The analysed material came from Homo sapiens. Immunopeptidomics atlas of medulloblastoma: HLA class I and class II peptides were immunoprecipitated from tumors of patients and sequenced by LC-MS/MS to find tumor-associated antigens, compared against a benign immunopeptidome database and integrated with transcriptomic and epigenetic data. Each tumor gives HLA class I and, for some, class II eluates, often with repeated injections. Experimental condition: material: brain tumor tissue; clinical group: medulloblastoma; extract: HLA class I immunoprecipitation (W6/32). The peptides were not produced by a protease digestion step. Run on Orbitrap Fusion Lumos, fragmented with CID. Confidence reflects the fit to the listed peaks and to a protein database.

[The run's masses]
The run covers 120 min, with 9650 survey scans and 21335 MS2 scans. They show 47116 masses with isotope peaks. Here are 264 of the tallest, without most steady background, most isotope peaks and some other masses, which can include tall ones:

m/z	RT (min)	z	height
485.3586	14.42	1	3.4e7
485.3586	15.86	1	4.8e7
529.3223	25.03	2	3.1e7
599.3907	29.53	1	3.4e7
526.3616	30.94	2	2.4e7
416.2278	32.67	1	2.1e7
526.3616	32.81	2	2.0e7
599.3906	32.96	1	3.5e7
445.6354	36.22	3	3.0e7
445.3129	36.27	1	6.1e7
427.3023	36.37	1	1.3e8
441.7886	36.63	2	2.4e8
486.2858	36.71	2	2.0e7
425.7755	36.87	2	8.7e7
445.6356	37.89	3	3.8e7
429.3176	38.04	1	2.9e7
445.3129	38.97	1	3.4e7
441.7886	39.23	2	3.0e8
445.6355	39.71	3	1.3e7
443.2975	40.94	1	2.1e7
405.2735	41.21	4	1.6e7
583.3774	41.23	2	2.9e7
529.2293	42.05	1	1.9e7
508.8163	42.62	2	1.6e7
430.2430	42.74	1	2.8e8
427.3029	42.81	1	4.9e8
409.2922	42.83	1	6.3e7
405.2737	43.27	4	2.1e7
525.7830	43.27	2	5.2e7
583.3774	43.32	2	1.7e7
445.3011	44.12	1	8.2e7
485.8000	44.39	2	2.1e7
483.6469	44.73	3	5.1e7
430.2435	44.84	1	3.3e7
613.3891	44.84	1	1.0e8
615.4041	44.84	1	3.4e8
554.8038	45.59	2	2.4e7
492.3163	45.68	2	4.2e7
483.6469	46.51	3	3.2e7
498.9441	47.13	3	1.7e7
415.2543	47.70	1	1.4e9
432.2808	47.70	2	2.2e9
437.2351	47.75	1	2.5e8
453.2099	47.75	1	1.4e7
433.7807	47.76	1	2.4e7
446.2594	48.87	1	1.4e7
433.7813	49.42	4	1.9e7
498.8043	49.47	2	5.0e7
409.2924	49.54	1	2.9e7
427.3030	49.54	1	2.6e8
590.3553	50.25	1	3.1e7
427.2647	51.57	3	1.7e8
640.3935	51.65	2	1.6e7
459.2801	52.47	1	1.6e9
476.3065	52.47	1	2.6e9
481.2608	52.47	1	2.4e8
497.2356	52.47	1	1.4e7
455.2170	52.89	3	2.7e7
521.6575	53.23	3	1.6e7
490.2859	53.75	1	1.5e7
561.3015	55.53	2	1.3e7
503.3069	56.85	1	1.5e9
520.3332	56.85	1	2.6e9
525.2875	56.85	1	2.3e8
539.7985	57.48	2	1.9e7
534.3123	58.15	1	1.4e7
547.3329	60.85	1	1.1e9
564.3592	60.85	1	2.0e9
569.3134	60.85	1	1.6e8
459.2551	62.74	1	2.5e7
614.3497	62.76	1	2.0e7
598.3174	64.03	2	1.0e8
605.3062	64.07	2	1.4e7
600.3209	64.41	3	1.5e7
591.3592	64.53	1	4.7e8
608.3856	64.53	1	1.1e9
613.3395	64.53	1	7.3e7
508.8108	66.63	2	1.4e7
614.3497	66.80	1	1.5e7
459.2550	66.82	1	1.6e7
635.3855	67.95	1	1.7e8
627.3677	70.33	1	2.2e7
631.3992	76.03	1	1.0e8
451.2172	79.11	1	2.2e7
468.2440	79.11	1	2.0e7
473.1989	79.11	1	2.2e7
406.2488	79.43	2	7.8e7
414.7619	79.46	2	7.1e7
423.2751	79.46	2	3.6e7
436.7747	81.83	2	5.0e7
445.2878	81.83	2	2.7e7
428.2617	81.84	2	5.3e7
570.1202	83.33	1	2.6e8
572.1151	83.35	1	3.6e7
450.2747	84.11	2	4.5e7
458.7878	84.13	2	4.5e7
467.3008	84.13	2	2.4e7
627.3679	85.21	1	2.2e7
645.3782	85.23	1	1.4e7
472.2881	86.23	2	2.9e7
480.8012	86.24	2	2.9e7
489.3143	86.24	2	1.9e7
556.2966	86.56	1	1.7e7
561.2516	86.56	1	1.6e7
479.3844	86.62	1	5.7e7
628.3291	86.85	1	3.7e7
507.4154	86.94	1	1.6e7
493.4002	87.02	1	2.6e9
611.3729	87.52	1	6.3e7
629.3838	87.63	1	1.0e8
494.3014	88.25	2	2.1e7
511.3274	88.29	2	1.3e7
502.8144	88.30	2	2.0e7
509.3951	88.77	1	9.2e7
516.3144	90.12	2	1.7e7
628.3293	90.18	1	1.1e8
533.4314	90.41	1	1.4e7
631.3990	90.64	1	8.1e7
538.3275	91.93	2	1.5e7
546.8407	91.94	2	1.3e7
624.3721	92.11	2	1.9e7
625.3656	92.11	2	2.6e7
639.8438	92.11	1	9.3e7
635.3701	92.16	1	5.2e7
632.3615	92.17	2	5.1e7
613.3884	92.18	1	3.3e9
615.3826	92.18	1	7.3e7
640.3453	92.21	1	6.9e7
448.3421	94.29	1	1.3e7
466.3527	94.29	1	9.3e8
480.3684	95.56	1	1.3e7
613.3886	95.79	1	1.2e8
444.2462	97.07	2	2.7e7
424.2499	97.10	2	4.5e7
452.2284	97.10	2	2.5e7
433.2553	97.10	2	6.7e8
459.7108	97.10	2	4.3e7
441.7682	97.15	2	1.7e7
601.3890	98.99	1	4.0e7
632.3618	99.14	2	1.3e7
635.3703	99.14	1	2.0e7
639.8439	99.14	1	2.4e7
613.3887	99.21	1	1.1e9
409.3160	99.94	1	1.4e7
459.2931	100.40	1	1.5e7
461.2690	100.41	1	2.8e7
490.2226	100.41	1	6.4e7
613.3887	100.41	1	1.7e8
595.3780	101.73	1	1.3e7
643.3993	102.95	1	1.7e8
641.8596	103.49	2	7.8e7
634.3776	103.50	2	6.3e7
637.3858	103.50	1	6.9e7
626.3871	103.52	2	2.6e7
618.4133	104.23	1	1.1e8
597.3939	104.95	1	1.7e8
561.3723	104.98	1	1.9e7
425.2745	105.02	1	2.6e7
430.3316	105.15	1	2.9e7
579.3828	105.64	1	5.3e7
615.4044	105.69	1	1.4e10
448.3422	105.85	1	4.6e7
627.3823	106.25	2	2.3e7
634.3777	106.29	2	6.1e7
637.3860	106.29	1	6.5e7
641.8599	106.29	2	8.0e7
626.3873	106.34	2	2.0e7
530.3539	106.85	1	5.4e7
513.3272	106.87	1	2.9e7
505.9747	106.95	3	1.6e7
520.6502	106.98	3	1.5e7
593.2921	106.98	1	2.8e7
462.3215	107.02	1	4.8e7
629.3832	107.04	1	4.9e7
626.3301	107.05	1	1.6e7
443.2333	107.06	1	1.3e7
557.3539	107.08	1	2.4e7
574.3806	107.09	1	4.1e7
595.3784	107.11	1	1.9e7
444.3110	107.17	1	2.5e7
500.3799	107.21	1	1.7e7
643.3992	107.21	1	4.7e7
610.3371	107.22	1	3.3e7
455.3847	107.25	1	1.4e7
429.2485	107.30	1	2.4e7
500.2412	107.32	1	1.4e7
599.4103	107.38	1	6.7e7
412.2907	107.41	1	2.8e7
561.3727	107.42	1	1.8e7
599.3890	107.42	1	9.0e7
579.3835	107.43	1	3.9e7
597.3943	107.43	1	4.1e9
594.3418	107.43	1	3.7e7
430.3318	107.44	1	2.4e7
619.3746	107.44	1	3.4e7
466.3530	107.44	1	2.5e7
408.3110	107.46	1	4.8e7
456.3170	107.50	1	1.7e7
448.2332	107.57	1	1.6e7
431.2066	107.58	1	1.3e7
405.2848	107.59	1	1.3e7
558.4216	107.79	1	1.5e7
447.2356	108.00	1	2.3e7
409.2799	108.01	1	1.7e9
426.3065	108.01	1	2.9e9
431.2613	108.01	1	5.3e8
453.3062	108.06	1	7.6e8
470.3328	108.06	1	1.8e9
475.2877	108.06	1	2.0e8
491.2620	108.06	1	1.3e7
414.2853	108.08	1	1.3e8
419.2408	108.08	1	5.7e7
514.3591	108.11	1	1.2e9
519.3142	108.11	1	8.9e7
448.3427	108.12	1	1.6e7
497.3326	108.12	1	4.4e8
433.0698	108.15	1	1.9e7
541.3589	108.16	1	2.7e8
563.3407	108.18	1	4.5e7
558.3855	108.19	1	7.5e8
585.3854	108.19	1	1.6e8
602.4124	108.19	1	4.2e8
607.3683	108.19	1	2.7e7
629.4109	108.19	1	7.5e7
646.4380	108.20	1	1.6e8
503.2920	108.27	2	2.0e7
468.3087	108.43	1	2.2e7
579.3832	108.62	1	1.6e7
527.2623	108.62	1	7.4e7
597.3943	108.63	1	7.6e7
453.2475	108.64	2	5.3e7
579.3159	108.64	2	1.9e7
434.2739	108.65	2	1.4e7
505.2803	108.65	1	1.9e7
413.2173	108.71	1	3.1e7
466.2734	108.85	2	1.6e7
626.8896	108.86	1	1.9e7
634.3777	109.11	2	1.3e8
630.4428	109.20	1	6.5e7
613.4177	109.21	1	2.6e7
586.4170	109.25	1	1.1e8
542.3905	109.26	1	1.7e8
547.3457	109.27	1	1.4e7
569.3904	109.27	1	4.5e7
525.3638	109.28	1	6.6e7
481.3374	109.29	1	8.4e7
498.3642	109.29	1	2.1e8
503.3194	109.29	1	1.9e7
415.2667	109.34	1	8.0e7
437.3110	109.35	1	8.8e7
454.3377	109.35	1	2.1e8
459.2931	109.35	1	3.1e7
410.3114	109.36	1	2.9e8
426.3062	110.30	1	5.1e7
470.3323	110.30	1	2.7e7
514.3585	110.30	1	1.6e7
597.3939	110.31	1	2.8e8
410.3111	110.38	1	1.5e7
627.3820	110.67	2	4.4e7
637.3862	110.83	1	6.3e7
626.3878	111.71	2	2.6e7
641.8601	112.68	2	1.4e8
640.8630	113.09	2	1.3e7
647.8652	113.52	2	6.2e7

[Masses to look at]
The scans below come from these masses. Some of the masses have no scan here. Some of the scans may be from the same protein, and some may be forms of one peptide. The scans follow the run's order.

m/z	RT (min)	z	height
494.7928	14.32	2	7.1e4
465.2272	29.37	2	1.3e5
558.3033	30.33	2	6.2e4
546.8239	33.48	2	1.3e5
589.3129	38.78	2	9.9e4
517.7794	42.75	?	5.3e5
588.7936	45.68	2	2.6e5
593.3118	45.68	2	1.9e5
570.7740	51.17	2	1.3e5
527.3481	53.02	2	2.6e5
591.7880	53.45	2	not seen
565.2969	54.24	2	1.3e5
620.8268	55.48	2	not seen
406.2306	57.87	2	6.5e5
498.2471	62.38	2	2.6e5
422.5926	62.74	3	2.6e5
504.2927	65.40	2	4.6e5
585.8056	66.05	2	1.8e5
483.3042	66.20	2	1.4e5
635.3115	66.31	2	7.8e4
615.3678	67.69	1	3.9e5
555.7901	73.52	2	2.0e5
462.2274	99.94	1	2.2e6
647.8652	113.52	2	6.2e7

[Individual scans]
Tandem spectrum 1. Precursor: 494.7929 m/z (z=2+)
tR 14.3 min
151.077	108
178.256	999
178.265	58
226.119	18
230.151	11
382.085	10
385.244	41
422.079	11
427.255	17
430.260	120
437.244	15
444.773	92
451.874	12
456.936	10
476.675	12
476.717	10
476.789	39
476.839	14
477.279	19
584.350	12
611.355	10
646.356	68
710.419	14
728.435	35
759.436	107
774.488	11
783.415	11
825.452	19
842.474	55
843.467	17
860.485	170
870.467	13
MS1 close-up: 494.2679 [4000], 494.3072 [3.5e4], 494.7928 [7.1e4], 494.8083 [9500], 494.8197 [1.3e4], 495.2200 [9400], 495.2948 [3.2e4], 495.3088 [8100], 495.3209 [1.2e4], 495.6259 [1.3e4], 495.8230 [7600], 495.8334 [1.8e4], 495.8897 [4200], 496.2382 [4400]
Best hit: KTISQAVNK
Chance of being right: 0.99
Ions assigned: {"b2": 230.151, "b6-H2O": 611.355, "y6": 646.356, "b7-H2O": 710.419, "b7": 728.435, "y7": 759.436, "b8-NH3": 825.452, "b8": 842.474, "y8": 860.485}

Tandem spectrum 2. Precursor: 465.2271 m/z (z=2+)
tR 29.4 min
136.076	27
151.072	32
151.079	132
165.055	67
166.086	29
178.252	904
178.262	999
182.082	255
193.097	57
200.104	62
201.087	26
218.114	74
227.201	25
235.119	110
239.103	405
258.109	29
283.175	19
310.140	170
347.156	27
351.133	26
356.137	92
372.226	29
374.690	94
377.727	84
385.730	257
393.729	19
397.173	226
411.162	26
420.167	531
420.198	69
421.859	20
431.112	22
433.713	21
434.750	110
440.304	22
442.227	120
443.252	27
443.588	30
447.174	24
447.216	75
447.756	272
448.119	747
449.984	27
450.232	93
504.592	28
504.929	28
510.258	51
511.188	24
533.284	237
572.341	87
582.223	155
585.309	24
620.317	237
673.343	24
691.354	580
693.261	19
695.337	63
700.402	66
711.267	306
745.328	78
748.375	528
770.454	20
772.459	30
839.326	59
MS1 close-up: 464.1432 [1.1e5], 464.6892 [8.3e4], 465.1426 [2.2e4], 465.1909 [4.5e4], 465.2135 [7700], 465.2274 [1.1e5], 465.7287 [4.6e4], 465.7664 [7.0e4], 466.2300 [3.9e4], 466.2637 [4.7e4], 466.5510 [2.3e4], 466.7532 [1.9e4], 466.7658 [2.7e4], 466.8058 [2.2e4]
Best hit: HPGQISAGY
Chance of being right: 0.99
Ions assigned: {"Imm-Y": 136.076, "y1": 182.082, "b2": 235.119, "y2": 239.103, "y3": 310.140, "b8²⁺": 374.690, "y4": 397.173, "b4": 420.198, "y5": 510.258, "b5": 533.284, "b6": 620.317, "b7-H2O": 673.343, "b7": 691.354, "y7": 695.337, "b8": 748.375}

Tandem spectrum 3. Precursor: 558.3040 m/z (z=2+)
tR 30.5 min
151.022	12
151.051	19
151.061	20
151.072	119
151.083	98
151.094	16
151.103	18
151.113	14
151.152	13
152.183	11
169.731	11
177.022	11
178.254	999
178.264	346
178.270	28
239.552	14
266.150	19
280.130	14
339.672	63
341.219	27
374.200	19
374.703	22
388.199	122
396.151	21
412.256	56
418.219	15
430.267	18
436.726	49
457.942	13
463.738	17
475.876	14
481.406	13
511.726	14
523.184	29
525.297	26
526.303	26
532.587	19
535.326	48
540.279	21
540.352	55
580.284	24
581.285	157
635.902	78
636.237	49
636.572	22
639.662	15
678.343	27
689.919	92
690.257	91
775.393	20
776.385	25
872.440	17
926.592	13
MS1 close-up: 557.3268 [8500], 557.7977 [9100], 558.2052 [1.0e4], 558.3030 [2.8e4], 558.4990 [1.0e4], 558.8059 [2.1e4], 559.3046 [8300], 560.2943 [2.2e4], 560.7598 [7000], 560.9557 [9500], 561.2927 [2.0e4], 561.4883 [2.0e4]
Best hit: NRFYPPPPK
Chance of being right: 0.99
Ions assigned: {"b5²⁺": 339.672, "y3": 341.219, "b6²⁺": 388.199, "b3": 418.219, "b7²⁺": 436.726, "y5": 535.326, "b4": 581.285, "b5": 678.343, "b6": 775.393, "b7": 872.440}

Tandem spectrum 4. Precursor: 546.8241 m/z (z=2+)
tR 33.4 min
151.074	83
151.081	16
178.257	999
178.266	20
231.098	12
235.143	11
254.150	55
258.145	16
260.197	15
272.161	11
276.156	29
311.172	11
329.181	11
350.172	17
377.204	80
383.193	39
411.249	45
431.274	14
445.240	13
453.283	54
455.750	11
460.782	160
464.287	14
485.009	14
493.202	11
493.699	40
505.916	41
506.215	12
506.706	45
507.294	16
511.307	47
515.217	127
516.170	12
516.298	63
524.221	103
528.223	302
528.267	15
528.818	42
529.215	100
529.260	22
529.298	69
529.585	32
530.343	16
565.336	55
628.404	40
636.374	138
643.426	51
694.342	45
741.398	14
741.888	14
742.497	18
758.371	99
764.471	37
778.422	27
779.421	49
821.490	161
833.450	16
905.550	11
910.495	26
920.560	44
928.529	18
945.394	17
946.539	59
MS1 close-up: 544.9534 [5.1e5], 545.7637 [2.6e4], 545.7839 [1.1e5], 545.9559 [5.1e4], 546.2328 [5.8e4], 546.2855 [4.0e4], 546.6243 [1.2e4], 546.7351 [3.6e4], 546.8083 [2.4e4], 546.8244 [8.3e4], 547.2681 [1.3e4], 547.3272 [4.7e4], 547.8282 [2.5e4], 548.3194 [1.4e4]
Best hit: ATVGKATGFLK
Chance of being right: 0.99
Ions assigned: {"b3-H2O": 254.150, "internal TVG": 258.145, "y2": 260.197, "b3": 272.161, "b4-H2O": 311.172, "b4": 329.181, "y8²⁺": 411.249, "y9²⁺": 460.782, "y4": 464.287, "y10²⁺": 511.307, "y5": 565.336, "y6": 636.374, "y7": 764.471, "y8": 821.490, "b9": 833.450, "y9": 920.560, "b10-H2O": 928.529, "b10": 946.539}
Further peaks fit a co-eluting peptide: SVYVLVRQK, 2+, precursor 546.33. Ions: b3 350.172, y3 431.274, y4 530.343, y5 643.426, y6 742.497

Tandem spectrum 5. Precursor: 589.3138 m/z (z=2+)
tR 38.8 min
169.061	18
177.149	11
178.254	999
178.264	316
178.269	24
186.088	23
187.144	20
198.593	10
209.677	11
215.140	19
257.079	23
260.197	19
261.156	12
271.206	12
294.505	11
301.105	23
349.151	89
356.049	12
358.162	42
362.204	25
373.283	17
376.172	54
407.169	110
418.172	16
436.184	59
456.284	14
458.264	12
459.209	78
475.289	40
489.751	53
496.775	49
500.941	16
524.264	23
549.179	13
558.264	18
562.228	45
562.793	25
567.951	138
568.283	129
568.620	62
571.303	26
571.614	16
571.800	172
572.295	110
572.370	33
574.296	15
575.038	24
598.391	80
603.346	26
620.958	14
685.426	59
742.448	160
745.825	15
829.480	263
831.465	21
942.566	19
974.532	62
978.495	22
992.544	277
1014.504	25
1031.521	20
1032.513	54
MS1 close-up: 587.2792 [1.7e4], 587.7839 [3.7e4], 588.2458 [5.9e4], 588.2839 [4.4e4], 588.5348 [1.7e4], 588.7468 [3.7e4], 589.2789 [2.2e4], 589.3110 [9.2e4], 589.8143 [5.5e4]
Best hit: GQYSGSPQLLK
Chance of being right: 0.99
Ions assigned: {"b2-NH3": 169.061, "b2": 186.088, "y2": 260.197, "b3": 349.151, "y3": 373.283, "b4-H2O": 418.172, "b4": 436.184, "y9²⁺": 496.775, "b6-H2O": 562.228, "y5": 598.391, "y6": 685.426, "y7": 742.448, "y8": 829.480, "y9-H2O": 974.532, "y9": 992.544, "b10": 1031.521}

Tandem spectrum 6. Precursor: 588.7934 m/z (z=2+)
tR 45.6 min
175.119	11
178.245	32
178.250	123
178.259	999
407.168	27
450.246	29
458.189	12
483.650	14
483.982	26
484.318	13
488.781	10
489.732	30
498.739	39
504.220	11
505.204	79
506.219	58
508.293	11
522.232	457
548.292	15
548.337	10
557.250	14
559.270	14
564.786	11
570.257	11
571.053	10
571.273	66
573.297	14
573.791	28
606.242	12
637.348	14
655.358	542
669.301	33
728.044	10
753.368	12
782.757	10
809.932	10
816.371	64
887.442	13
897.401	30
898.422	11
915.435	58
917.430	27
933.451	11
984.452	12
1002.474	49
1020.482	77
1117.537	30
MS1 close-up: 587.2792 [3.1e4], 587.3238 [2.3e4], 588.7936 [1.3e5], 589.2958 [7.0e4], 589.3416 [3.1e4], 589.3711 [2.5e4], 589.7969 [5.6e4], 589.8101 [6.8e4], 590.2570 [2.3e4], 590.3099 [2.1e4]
Best hit: RSYDFFVSR
Chance of being right: 0.99
Ions assigned: {"y1": 175.119, "b4-H2O": 504.220, "b4-NH3": 505.204, "y4": 508.293, "b4": 522.232, "y5-H2O": 637.348, "y5": 655.358, "b5": 669.301, "b6": 816.371, "a7": 887.442, "b7": 915.435, "y7": 933.451, "b8-H2O": 984.452, "b8": 1002.474, "y8": 1020.482}

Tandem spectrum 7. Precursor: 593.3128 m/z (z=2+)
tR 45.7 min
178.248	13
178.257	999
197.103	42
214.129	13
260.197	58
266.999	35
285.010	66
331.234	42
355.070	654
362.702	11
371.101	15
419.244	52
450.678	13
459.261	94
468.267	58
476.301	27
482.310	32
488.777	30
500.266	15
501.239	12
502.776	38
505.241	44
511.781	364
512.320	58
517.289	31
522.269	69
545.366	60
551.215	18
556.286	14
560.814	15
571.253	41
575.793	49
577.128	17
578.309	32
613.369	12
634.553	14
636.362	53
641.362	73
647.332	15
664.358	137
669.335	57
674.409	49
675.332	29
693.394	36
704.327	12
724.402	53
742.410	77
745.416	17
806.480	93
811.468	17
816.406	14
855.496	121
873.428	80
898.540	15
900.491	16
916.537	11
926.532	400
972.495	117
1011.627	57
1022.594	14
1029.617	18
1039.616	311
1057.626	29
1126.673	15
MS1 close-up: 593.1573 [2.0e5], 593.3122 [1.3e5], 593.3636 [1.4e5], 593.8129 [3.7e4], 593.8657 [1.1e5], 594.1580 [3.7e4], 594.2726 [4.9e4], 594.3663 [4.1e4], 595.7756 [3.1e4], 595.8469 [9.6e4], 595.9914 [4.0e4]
Best hit: GRVGFFPRSY
Chance of being right: 0.99
Ions assigned: {"b2-NH3": 197.103, "b2": 214.129, "b8²⁺": 459.261, "b5-NH3": 500.266, "b9²⁺": 502.776, "y4-NH3": 505.241, "b5": 517.289, "y4": 522.269, "y9-NH3²⁺": 556.286, "a6": 636.362, "b6-NH3": 647.332, "b6": 664.358, "y5": 669.335, "y6": 816.406, "y7": 873.428, "b8-NH3": 900.491, "y8": 972.495}
Further peaks fit a co-eluting peptide: RIIEETLALK, 2+, precursor 593.36. Ions: y2 260.197, y3 331.234, b4 512.320, y5 545.366, b5 641.362, y6 674.409, b6 742.410, b7 855.496, y8 916.537, b8 926.532, y9 1029.617, b9 1039.616

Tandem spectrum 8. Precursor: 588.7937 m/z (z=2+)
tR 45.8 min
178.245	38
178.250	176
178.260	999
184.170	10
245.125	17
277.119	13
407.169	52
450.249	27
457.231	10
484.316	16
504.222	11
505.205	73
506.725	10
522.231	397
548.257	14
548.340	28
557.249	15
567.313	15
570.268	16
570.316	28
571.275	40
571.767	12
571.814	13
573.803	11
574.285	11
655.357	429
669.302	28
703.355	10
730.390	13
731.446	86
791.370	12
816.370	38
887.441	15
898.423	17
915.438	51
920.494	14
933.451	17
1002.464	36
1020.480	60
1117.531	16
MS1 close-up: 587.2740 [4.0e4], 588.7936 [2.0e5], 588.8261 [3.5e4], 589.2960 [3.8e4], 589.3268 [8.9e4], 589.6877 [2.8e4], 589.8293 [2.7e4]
Same precursor as scan 6 and at about the same time. Shared peaks include scan 6's b4, b5, b6, b7, b8, y5, y7 and y8.
Best hit: RSYDFFVSR
Chance of being right: 0.99
Ions assigned: {"y2-NH3": 245.125, "b4-H2O": 504.222, "b4-NH3": 505.205, "b4": 522.231, "y5": 655.357, "b5": 669.302, "b6": 816.370, "a7": 887.441, "b7": 915.438, "y7": 933.451, "b8": 1002.464, "y8": 1020.480}

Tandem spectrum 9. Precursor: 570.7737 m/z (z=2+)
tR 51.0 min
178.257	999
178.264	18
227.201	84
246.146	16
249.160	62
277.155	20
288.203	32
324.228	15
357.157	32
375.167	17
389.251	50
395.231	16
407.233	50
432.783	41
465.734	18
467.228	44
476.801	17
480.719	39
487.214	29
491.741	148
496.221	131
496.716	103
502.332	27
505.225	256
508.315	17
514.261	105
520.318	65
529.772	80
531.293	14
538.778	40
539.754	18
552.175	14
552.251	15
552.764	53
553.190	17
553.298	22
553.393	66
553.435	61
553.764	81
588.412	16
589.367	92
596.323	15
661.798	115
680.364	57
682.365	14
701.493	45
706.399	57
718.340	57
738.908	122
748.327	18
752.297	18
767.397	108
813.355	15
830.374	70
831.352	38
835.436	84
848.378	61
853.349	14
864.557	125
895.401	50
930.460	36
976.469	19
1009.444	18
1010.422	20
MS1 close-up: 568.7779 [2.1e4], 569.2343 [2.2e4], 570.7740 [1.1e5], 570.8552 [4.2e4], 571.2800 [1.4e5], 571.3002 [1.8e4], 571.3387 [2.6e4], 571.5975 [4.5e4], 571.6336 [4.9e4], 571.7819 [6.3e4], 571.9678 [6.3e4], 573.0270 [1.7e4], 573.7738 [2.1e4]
Best hit: GTM(ox)DMSITRL
Chance of being right: 0.98
Ions assigned: {"y2": 288.203, "y3": 389.251, "y8²⁺": 491.741, "b9-H2O²⁺": 496.221, "b9-NH3²⁺": 496.716, "y4": 502.332, "b9²⁺": 505.225, "p-CH4SO²⁺": 538.778, "b5": 552.175, "y5": 589.367, "b7": 752.297, "y7": 835.436, "b8": 853.349, "b9": 1009.444}
Further peaks fit a co-eluting peptide: NPYSGDLTKF, 2+, precursor 571.28. Ions: b3 375.167, y3 395.231, y4 508.315, y6 680.364, y7 767.397, b8 848.378, y8 930.460, b9 976.469

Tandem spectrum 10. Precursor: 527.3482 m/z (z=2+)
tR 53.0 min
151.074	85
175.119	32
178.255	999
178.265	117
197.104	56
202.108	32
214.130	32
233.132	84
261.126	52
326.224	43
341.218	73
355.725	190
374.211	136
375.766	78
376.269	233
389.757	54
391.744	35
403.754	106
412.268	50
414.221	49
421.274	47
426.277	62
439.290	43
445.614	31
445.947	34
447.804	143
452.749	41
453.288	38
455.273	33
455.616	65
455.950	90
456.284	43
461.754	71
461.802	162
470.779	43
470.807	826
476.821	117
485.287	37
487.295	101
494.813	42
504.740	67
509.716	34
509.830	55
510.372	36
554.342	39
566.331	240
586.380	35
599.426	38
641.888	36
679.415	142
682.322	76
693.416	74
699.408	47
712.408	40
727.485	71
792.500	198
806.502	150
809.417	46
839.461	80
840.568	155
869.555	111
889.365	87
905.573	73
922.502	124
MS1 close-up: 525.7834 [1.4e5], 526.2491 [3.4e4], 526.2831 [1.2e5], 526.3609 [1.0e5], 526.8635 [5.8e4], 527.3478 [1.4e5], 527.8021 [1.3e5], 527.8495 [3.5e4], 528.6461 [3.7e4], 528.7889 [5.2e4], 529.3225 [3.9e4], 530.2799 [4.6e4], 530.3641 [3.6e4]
Best hit: GRLQVRLVL
Chance of being right: 0.99
Ions assigned: {"b2-NH3": 197.104, "b2": 214.130, "b6²⁺": 355.725, "b7-NH3²⁺": 403.754, "b7²⁺": 412.268, "b8-NH3²⁺": 453.288, "b4": 455.273, "b8²⁺": 461.802, "b5": 554.342, "y5": 599.426, "b6-NH3": 693.416, "y6": 727.485, "b7-NH3": 806.502, "y7": 840.568, "b8-NH3": 905.573}

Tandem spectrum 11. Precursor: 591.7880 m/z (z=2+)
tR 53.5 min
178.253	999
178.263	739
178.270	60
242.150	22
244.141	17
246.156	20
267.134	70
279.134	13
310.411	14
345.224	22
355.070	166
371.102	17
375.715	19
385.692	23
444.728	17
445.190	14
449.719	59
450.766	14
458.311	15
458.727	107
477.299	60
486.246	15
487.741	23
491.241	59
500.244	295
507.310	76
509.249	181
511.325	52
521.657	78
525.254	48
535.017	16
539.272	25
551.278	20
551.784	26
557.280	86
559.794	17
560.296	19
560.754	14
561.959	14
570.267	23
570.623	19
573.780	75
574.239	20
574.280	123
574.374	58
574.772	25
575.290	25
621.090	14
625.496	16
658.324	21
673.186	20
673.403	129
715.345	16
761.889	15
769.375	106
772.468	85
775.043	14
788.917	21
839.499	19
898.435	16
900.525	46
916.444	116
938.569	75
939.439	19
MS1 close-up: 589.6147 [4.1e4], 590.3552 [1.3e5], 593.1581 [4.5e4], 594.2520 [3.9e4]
Best hit: SRHSGPFFTF
Chance of being right: 0.99
Ions assigned: {"b2": 244.141, "y2": 267.134, "b8-H2O²⁺": 449.719, "b8²⁺": 458.727, "b9-H2O²⁺": 500.244, "b9²⁺": 509.249, "b5": 525.254, "y9-H2O²⁺": 539.272, "y5": 658.324, "y6": 715.345, "b7": 769.375, "b8-H2O": 898.435, "b8": 916.444, "y8": 939.439}
Further peaks fit a co-eluting peptide: AVIQVSQIVAR, 2+, precursor 592.36. Ions: y2 246.156, y3 345.224, y4 458.311, b5 511.325, y6 673.403, y7 772.468, b8 839.499, y8 900.525, b9 938.569

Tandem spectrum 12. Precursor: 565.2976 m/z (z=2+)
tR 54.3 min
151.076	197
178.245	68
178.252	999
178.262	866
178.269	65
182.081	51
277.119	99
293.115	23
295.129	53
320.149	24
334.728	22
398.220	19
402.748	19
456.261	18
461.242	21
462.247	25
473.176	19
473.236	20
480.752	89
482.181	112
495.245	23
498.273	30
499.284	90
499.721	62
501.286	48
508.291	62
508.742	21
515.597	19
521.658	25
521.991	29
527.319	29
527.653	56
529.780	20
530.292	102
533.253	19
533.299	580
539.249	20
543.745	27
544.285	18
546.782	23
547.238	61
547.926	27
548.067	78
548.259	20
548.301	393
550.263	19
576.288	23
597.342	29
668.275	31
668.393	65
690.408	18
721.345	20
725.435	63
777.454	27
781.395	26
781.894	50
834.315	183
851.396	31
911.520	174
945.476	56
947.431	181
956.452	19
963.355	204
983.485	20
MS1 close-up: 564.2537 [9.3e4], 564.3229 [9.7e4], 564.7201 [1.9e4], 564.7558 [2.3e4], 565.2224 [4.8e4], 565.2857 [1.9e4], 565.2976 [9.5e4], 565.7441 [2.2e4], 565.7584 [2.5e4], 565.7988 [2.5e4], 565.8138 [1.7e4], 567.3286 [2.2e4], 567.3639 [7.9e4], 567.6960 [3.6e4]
Best hit: AM(ox)WKVGFFK
Chance of being right: 0.90
Ions assigned: {"y7²⁺": 456.261, "y4": 498.273, "y8²⁺": 529.780, "b4": 533.253, "p-CH4SO²⁺": 533.299, "y5": 597.342, "y6": 725.435, "y7": 911.520, "b8": 983.485}

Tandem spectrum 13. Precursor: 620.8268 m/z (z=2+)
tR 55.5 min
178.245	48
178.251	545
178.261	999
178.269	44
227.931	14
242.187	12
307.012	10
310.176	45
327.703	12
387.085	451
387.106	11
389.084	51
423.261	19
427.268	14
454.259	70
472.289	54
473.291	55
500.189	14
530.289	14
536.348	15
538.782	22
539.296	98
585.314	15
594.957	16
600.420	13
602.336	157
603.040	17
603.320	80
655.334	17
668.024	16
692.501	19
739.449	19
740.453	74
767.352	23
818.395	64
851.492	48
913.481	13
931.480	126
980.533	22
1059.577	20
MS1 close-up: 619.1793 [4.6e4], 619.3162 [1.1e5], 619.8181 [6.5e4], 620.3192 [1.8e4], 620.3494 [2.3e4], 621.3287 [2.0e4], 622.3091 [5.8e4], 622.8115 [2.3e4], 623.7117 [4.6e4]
Best hit: YPESEVIIKY
Chance of being right: 0.90
Ions assigned: {"y2": 310.176, "y3": 423.261, "b9²⁺": 530.289, "y4": 536.348, "y9²⁺": 539.296, "b7": 818.395, "y7": 851.492, "b8": 931.480, "y8": 980.533, "b9": 1059.577}

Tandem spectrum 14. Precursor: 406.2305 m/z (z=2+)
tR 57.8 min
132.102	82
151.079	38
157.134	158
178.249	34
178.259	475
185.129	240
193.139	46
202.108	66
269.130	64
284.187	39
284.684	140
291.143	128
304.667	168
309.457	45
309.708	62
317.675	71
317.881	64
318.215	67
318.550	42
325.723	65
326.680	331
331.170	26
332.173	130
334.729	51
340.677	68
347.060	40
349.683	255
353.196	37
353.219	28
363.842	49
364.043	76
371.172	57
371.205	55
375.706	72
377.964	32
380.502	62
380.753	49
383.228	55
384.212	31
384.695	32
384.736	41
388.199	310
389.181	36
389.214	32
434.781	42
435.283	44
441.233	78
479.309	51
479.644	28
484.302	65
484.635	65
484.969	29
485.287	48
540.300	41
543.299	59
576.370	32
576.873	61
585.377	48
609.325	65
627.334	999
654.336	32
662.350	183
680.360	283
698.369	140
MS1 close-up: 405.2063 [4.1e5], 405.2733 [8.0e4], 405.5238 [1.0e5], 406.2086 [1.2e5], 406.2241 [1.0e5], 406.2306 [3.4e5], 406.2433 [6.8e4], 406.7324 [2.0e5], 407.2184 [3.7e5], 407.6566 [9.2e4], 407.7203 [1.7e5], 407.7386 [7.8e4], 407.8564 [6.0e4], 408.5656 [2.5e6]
Best hit: unknown

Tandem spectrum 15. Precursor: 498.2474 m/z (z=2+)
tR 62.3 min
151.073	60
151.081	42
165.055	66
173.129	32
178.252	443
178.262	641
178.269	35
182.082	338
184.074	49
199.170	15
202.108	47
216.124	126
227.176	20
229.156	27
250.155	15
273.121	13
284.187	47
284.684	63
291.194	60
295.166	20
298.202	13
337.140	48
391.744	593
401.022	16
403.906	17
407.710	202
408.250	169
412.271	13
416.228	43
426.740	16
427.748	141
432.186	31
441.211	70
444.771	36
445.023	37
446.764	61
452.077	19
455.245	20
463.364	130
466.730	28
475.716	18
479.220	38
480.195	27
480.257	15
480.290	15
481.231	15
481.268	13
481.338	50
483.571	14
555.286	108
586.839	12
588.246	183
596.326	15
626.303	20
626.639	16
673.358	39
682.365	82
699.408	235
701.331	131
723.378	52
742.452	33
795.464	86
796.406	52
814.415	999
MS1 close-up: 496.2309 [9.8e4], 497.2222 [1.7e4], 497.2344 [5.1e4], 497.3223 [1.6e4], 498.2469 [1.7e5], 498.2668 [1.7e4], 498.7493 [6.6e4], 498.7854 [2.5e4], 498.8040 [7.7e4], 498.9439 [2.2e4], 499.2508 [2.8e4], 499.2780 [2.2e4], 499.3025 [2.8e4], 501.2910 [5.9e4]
Best hit: ASNPAM(ox)LLY
Chance of being right: 0.99
Ions assigned: {"y1": 182.082, "b3": 273.121, "y2": 295.166, "y3": 408.250, "b5": 441.211, "y4": 555.286, "b6": 588.246, "b7": 701.331, "y6": 723.378, "b8-H2O": 796.406, "b8": 814.415}

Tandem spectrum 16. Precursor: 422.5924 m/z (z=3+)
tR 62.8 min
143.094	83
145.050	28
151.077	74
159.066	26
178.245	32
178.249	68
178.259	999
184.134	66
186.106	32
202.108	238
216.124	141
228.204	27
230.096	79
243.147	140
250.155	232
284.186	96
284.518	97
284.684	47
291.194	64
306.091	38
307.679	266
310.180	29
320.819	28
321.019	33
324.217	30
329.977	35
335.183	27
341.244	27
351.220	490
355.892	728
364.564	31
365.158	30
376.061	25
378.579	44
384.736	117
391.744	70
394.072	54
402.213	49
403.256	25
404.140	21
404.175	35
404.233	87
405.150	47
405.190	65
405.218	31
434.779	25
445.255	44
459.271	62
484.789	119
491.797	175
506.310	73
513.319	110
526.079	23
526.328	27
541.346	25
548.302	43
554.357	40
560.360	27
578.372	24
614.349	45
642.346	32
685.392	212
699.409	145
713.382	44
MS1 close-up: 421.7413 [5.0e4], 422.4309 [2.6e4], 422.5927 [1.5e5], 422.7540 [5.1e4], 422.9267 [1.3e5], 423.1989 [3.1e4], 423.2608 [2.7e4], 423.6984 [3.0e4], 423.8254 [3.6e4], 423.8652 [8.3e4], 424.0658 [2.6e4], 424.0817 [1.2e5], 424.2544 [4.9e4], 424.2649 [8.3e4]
Best hit: not identified

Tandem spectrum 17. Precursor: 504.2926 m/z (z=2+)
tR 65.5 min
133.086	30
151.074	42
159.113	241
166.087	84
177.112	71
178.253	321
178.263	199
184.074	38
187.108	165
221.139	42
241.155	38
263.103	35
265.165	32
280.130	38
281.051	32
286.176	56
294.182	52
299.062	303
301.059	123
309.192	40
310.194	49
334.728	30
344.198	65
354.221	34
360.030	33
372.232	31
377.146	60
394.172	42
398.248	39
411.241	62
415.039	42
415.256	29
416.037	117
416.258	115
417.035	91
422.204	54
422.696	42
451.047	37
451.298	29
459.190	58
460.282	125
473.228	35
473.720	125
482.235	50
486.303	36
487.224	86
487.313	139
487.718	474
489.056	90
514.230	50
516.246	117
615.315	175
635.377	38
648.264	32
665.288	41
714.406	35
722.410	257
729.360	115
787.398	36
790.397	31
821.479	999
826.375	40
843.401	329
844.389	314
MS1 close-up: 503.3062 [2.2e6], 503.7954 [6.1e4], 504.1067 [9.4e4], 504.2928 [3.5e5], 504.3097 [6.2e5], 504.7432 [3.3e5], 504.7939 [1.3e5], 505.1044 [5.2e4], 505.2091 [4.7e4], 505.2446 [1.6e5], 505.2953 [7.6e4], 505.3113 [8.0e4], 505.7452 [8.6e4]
Best hit: SVVSDILFK
Chance of being right: 0.99
Ions assigned: {"a2": 159.113, "b2": 187.108, "b3": 286.176, "y2": 294.182, "y7²⁺": 411.241, "y5": 635.377, "b7": 714.406, "y6": 722.410, "y7": 821.479}

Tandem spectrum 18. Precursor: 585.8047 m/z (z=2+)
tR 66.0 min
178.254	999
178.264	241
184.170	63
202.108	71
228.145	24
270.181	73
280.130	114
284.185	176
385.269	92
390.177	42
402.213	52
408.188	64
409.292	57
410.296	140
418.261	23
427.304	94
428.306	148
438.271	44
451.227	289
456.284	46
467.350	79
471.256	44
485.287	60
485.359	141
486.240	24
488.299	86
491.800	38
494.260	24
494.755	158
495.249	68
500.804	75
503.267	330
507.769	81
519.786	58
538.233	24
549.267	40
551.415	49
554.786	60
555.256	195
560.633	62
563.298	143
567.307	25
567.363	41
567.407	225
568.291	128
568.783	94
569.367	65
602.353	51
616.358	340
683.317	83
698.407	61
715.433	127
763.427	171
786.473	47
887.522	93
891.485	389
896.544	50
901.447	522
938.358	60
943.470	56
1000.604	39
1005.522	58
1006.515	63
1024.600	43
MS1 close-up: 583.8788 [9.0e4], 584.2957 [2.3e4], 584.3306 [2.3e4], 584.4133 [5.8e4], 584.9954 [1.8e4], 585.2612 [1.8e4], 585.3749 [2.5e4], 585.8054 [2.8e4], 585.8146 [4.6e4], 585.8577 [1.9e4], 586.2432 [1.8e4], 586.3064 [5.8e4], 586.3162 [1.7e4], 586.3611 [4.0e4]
Best hit: ARIFQFQNF
Chance of being right: 0.99
Ions assigned: {"b2": 228.145, "y2": 280.130, "y3-H2O": 390.177, "y3": 408.188, "b4": 488.299, "b8-H2O²⁺": 494.260, "b8-NH3²⁺": 494.755, "b8²⁺": 503.267, "y4-NH3": 538.233, "y4": 555.256, "b5": 616.358, "y5": 683.317, "b6": 763.427, "b7": 891.485, "y7": 943.470, "b8": 1005.522}
Further peaks fit a co-eluting peptide: AVLTALDVLQK, 2+, precursor 585.86. Ions: b5 456.284, b6 569.367, y5 602.353, y6 715.433, y7 786.473, y8 887.522, b9 896.544, y9 1000.604, b10 1024.600

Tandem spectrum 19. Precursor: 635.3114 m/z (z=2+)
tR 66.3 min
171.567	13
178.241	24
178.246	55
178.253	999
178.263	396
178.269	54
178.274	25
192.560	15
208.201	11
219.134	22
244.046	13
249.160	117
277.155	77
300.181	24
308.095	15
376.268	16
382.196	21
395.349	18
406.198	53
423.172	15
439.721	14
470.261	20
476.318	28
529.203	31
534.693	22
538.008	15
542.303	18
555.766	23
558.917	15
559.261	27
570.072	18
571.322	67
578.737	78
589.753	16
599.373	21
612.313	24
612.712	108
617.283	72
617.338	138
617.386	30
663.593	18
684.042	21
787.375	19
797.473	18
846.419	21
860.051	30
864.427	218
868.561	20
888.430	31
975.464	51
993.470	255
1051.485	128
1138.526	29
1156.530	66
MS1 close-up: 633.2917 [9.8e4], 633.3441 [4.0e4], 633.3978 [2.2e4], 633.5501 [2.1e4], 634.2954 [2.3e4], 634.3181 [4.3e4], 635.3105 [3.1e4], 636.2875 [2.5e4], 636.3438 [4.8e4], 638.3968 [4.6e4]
Best hit: IYEPHFTYSL
Chance of being right: 0.99
Ions assigned: {"y2": 219.134, "a2": 249.160, "b2": 277.155, "y3": 382.196, "b3": 406.198, "y5-H2O": 612.313, "b6": 787.375, "y7-H2O": 846.419, "y7": 864.427, "b7": 888.430, "y8-H2O": 975.464, "y8": 993.470, "b8": 1051.485, "b9": 1138.526, "y9": 1156.530}

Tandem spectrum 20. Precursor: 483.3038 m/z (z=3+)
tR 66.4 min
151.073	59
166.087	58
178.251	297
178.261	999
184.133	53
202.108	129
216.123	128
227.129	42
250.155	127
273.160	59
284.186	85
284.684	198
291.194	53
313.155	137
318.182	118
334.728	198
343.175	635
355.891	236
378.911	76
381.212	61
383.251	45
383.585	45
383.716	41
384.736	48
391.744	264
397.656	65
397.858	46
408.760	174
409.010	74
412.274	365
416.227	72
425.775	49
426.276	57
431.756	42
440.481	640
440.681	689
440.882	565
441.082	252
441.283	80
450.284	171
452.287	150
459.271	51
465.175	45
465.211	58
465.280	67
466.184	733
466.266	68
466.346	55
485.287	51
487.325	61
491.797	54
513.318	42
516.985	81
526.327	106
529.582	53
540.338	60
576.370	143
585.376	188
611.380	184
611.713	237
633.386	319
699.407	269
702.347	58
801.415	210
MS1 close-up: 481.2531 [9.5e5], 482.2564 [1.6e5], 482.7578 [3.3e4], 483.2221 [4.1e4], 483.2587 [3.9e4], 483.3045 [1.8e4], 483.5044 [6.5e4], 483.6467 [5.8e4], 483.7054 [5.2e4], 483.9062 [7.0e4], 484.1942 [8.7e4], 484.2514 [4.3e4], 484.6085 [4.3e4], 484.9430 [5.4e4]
Best hit: no reliable match

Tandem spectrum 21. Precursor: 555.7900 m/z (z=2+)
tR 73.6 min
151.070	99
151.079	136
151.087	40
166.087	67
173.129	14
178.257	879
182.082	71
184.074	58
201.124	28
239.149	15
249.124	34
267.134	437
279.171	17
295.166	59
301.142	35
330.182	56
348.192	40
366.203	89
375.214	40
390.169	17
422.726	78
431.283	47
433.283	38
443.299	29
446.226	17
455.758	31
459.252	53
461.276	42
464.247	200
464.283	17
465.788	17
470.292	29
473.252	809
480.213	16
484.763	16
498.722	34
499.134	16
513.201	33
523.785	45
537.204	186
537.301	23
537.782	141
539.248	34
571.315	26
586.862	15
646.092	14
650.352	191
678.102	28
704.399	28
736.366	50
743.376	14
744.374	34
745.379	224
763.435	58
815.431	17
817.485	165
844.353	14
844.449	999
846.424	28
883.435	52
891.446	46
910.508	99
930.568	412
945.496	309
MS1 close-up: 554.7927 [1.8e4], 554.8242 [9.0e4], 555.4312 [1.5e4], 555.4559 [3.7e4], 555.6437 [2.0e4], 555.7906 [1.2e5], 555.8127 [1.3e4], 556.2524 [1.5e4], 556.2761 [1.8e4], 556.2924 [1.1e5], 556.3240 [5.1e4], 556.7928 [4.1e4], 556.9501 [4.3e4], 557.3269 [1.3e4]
Best hit: ARFPSWVTF
Chance of being right: 0.99
Ions assigned: {"y1": 166.087, "internal VT-CO": 173.129, "internal VT": 201.124, "y2-H2O": 249.124, "y2": 267.134, "y3-H2O": 348.192, "y3": 366.203, "b3": 375.214, "b7²⁺": 422.726, "b8-H2O²⁺": 464.247, "b8²⁺": 473.252, "y6": 736.366, "b6": 745.379, "b7": 844.449, "y7": 883.435, "b8": 945.496}
Further peaks fit a co-eluting peptide: KLLDAYLLY, 2+, precursor 556.32. Ions: y1 182.082, y2 295.166, y4 571.315, b6 704.399, b7 817.485, b8 930.568

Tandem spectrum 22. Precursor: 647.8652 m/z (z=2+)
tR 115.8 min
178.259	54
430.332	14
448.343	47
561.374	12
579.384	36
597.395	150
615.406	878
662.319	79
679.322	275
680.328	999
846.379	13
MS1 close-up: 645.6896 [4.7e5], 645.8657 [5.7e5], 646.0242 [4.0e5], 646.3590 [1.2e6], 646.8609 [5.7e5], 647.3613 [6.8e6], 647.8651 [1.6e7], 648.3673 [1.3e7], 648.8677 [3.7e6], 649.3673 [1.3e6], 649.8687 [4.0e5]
Best hit: none found

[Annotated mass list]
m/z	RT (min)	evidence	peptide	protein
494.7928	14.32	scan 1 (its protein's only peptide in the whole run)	KTISQAVNK	NCKAP1 (rests on one peptide)
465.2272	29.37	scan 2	HPGQISAGY	EEF1A1 (or a close relative)
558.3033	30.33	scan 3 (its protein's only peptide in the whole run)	NRFYPPPPK	SELENON (rests on one peptide)
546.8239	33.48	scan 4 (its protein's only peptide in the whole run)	ATVGKATGFLK	ACLY (rests on one peptide)
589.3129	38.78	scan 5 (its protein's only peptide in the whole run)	GQYSGSPQLLK	DOCK7 (rests on one peptide)
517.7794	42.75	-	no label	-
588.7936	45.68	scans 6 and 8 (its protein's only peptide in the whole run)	RSYDFFVSR	EFR3B (rests on one peptide)
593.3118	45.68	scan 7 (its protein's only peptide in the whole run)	GRVGFFPRSY	GRAP (rests on one peptide)
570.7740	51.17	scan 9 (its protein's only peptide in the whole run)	GTM(ox)DMSITRL	ANAPC1 (rests on one peptide)
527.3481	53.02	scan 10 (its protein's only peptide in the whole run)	GRLQVRLVL	CSPG4 (rests on one peptide)
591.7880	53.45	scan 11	SRHSGPFFTF	DNAJB2
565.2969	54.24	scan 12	AM(ox)WKVGFFK	ITGA2B
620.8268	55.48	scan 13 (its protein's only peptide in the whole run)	YPESEVIIKY	KIAA0825 (rests on one peptide)
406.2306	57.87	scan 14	no label	-
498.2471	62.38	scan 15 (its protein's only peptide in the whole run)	ASNPAM(ox)LLY	KAT14 (rests on one peptide)
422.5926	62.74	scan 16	no label	-
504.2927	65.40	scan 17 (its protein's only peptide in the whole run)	SVVSDILFK	TBC1D2B (rests on one peptide)
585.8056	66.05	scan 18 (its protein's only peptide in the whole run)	ARIFQFQNF	TSR1 (rests on one peptide)
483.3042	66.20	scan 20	no label	-
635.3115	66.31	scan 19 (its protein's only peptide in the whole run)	IYEPHFTYSL	DMTN (rests on one peptide)
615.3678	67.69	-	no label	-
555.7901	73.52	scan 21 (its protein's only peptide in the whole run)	ARFPSWVTF	STON2 (rests on one peptide)
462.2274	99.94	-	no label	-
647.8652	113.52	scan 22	no label	-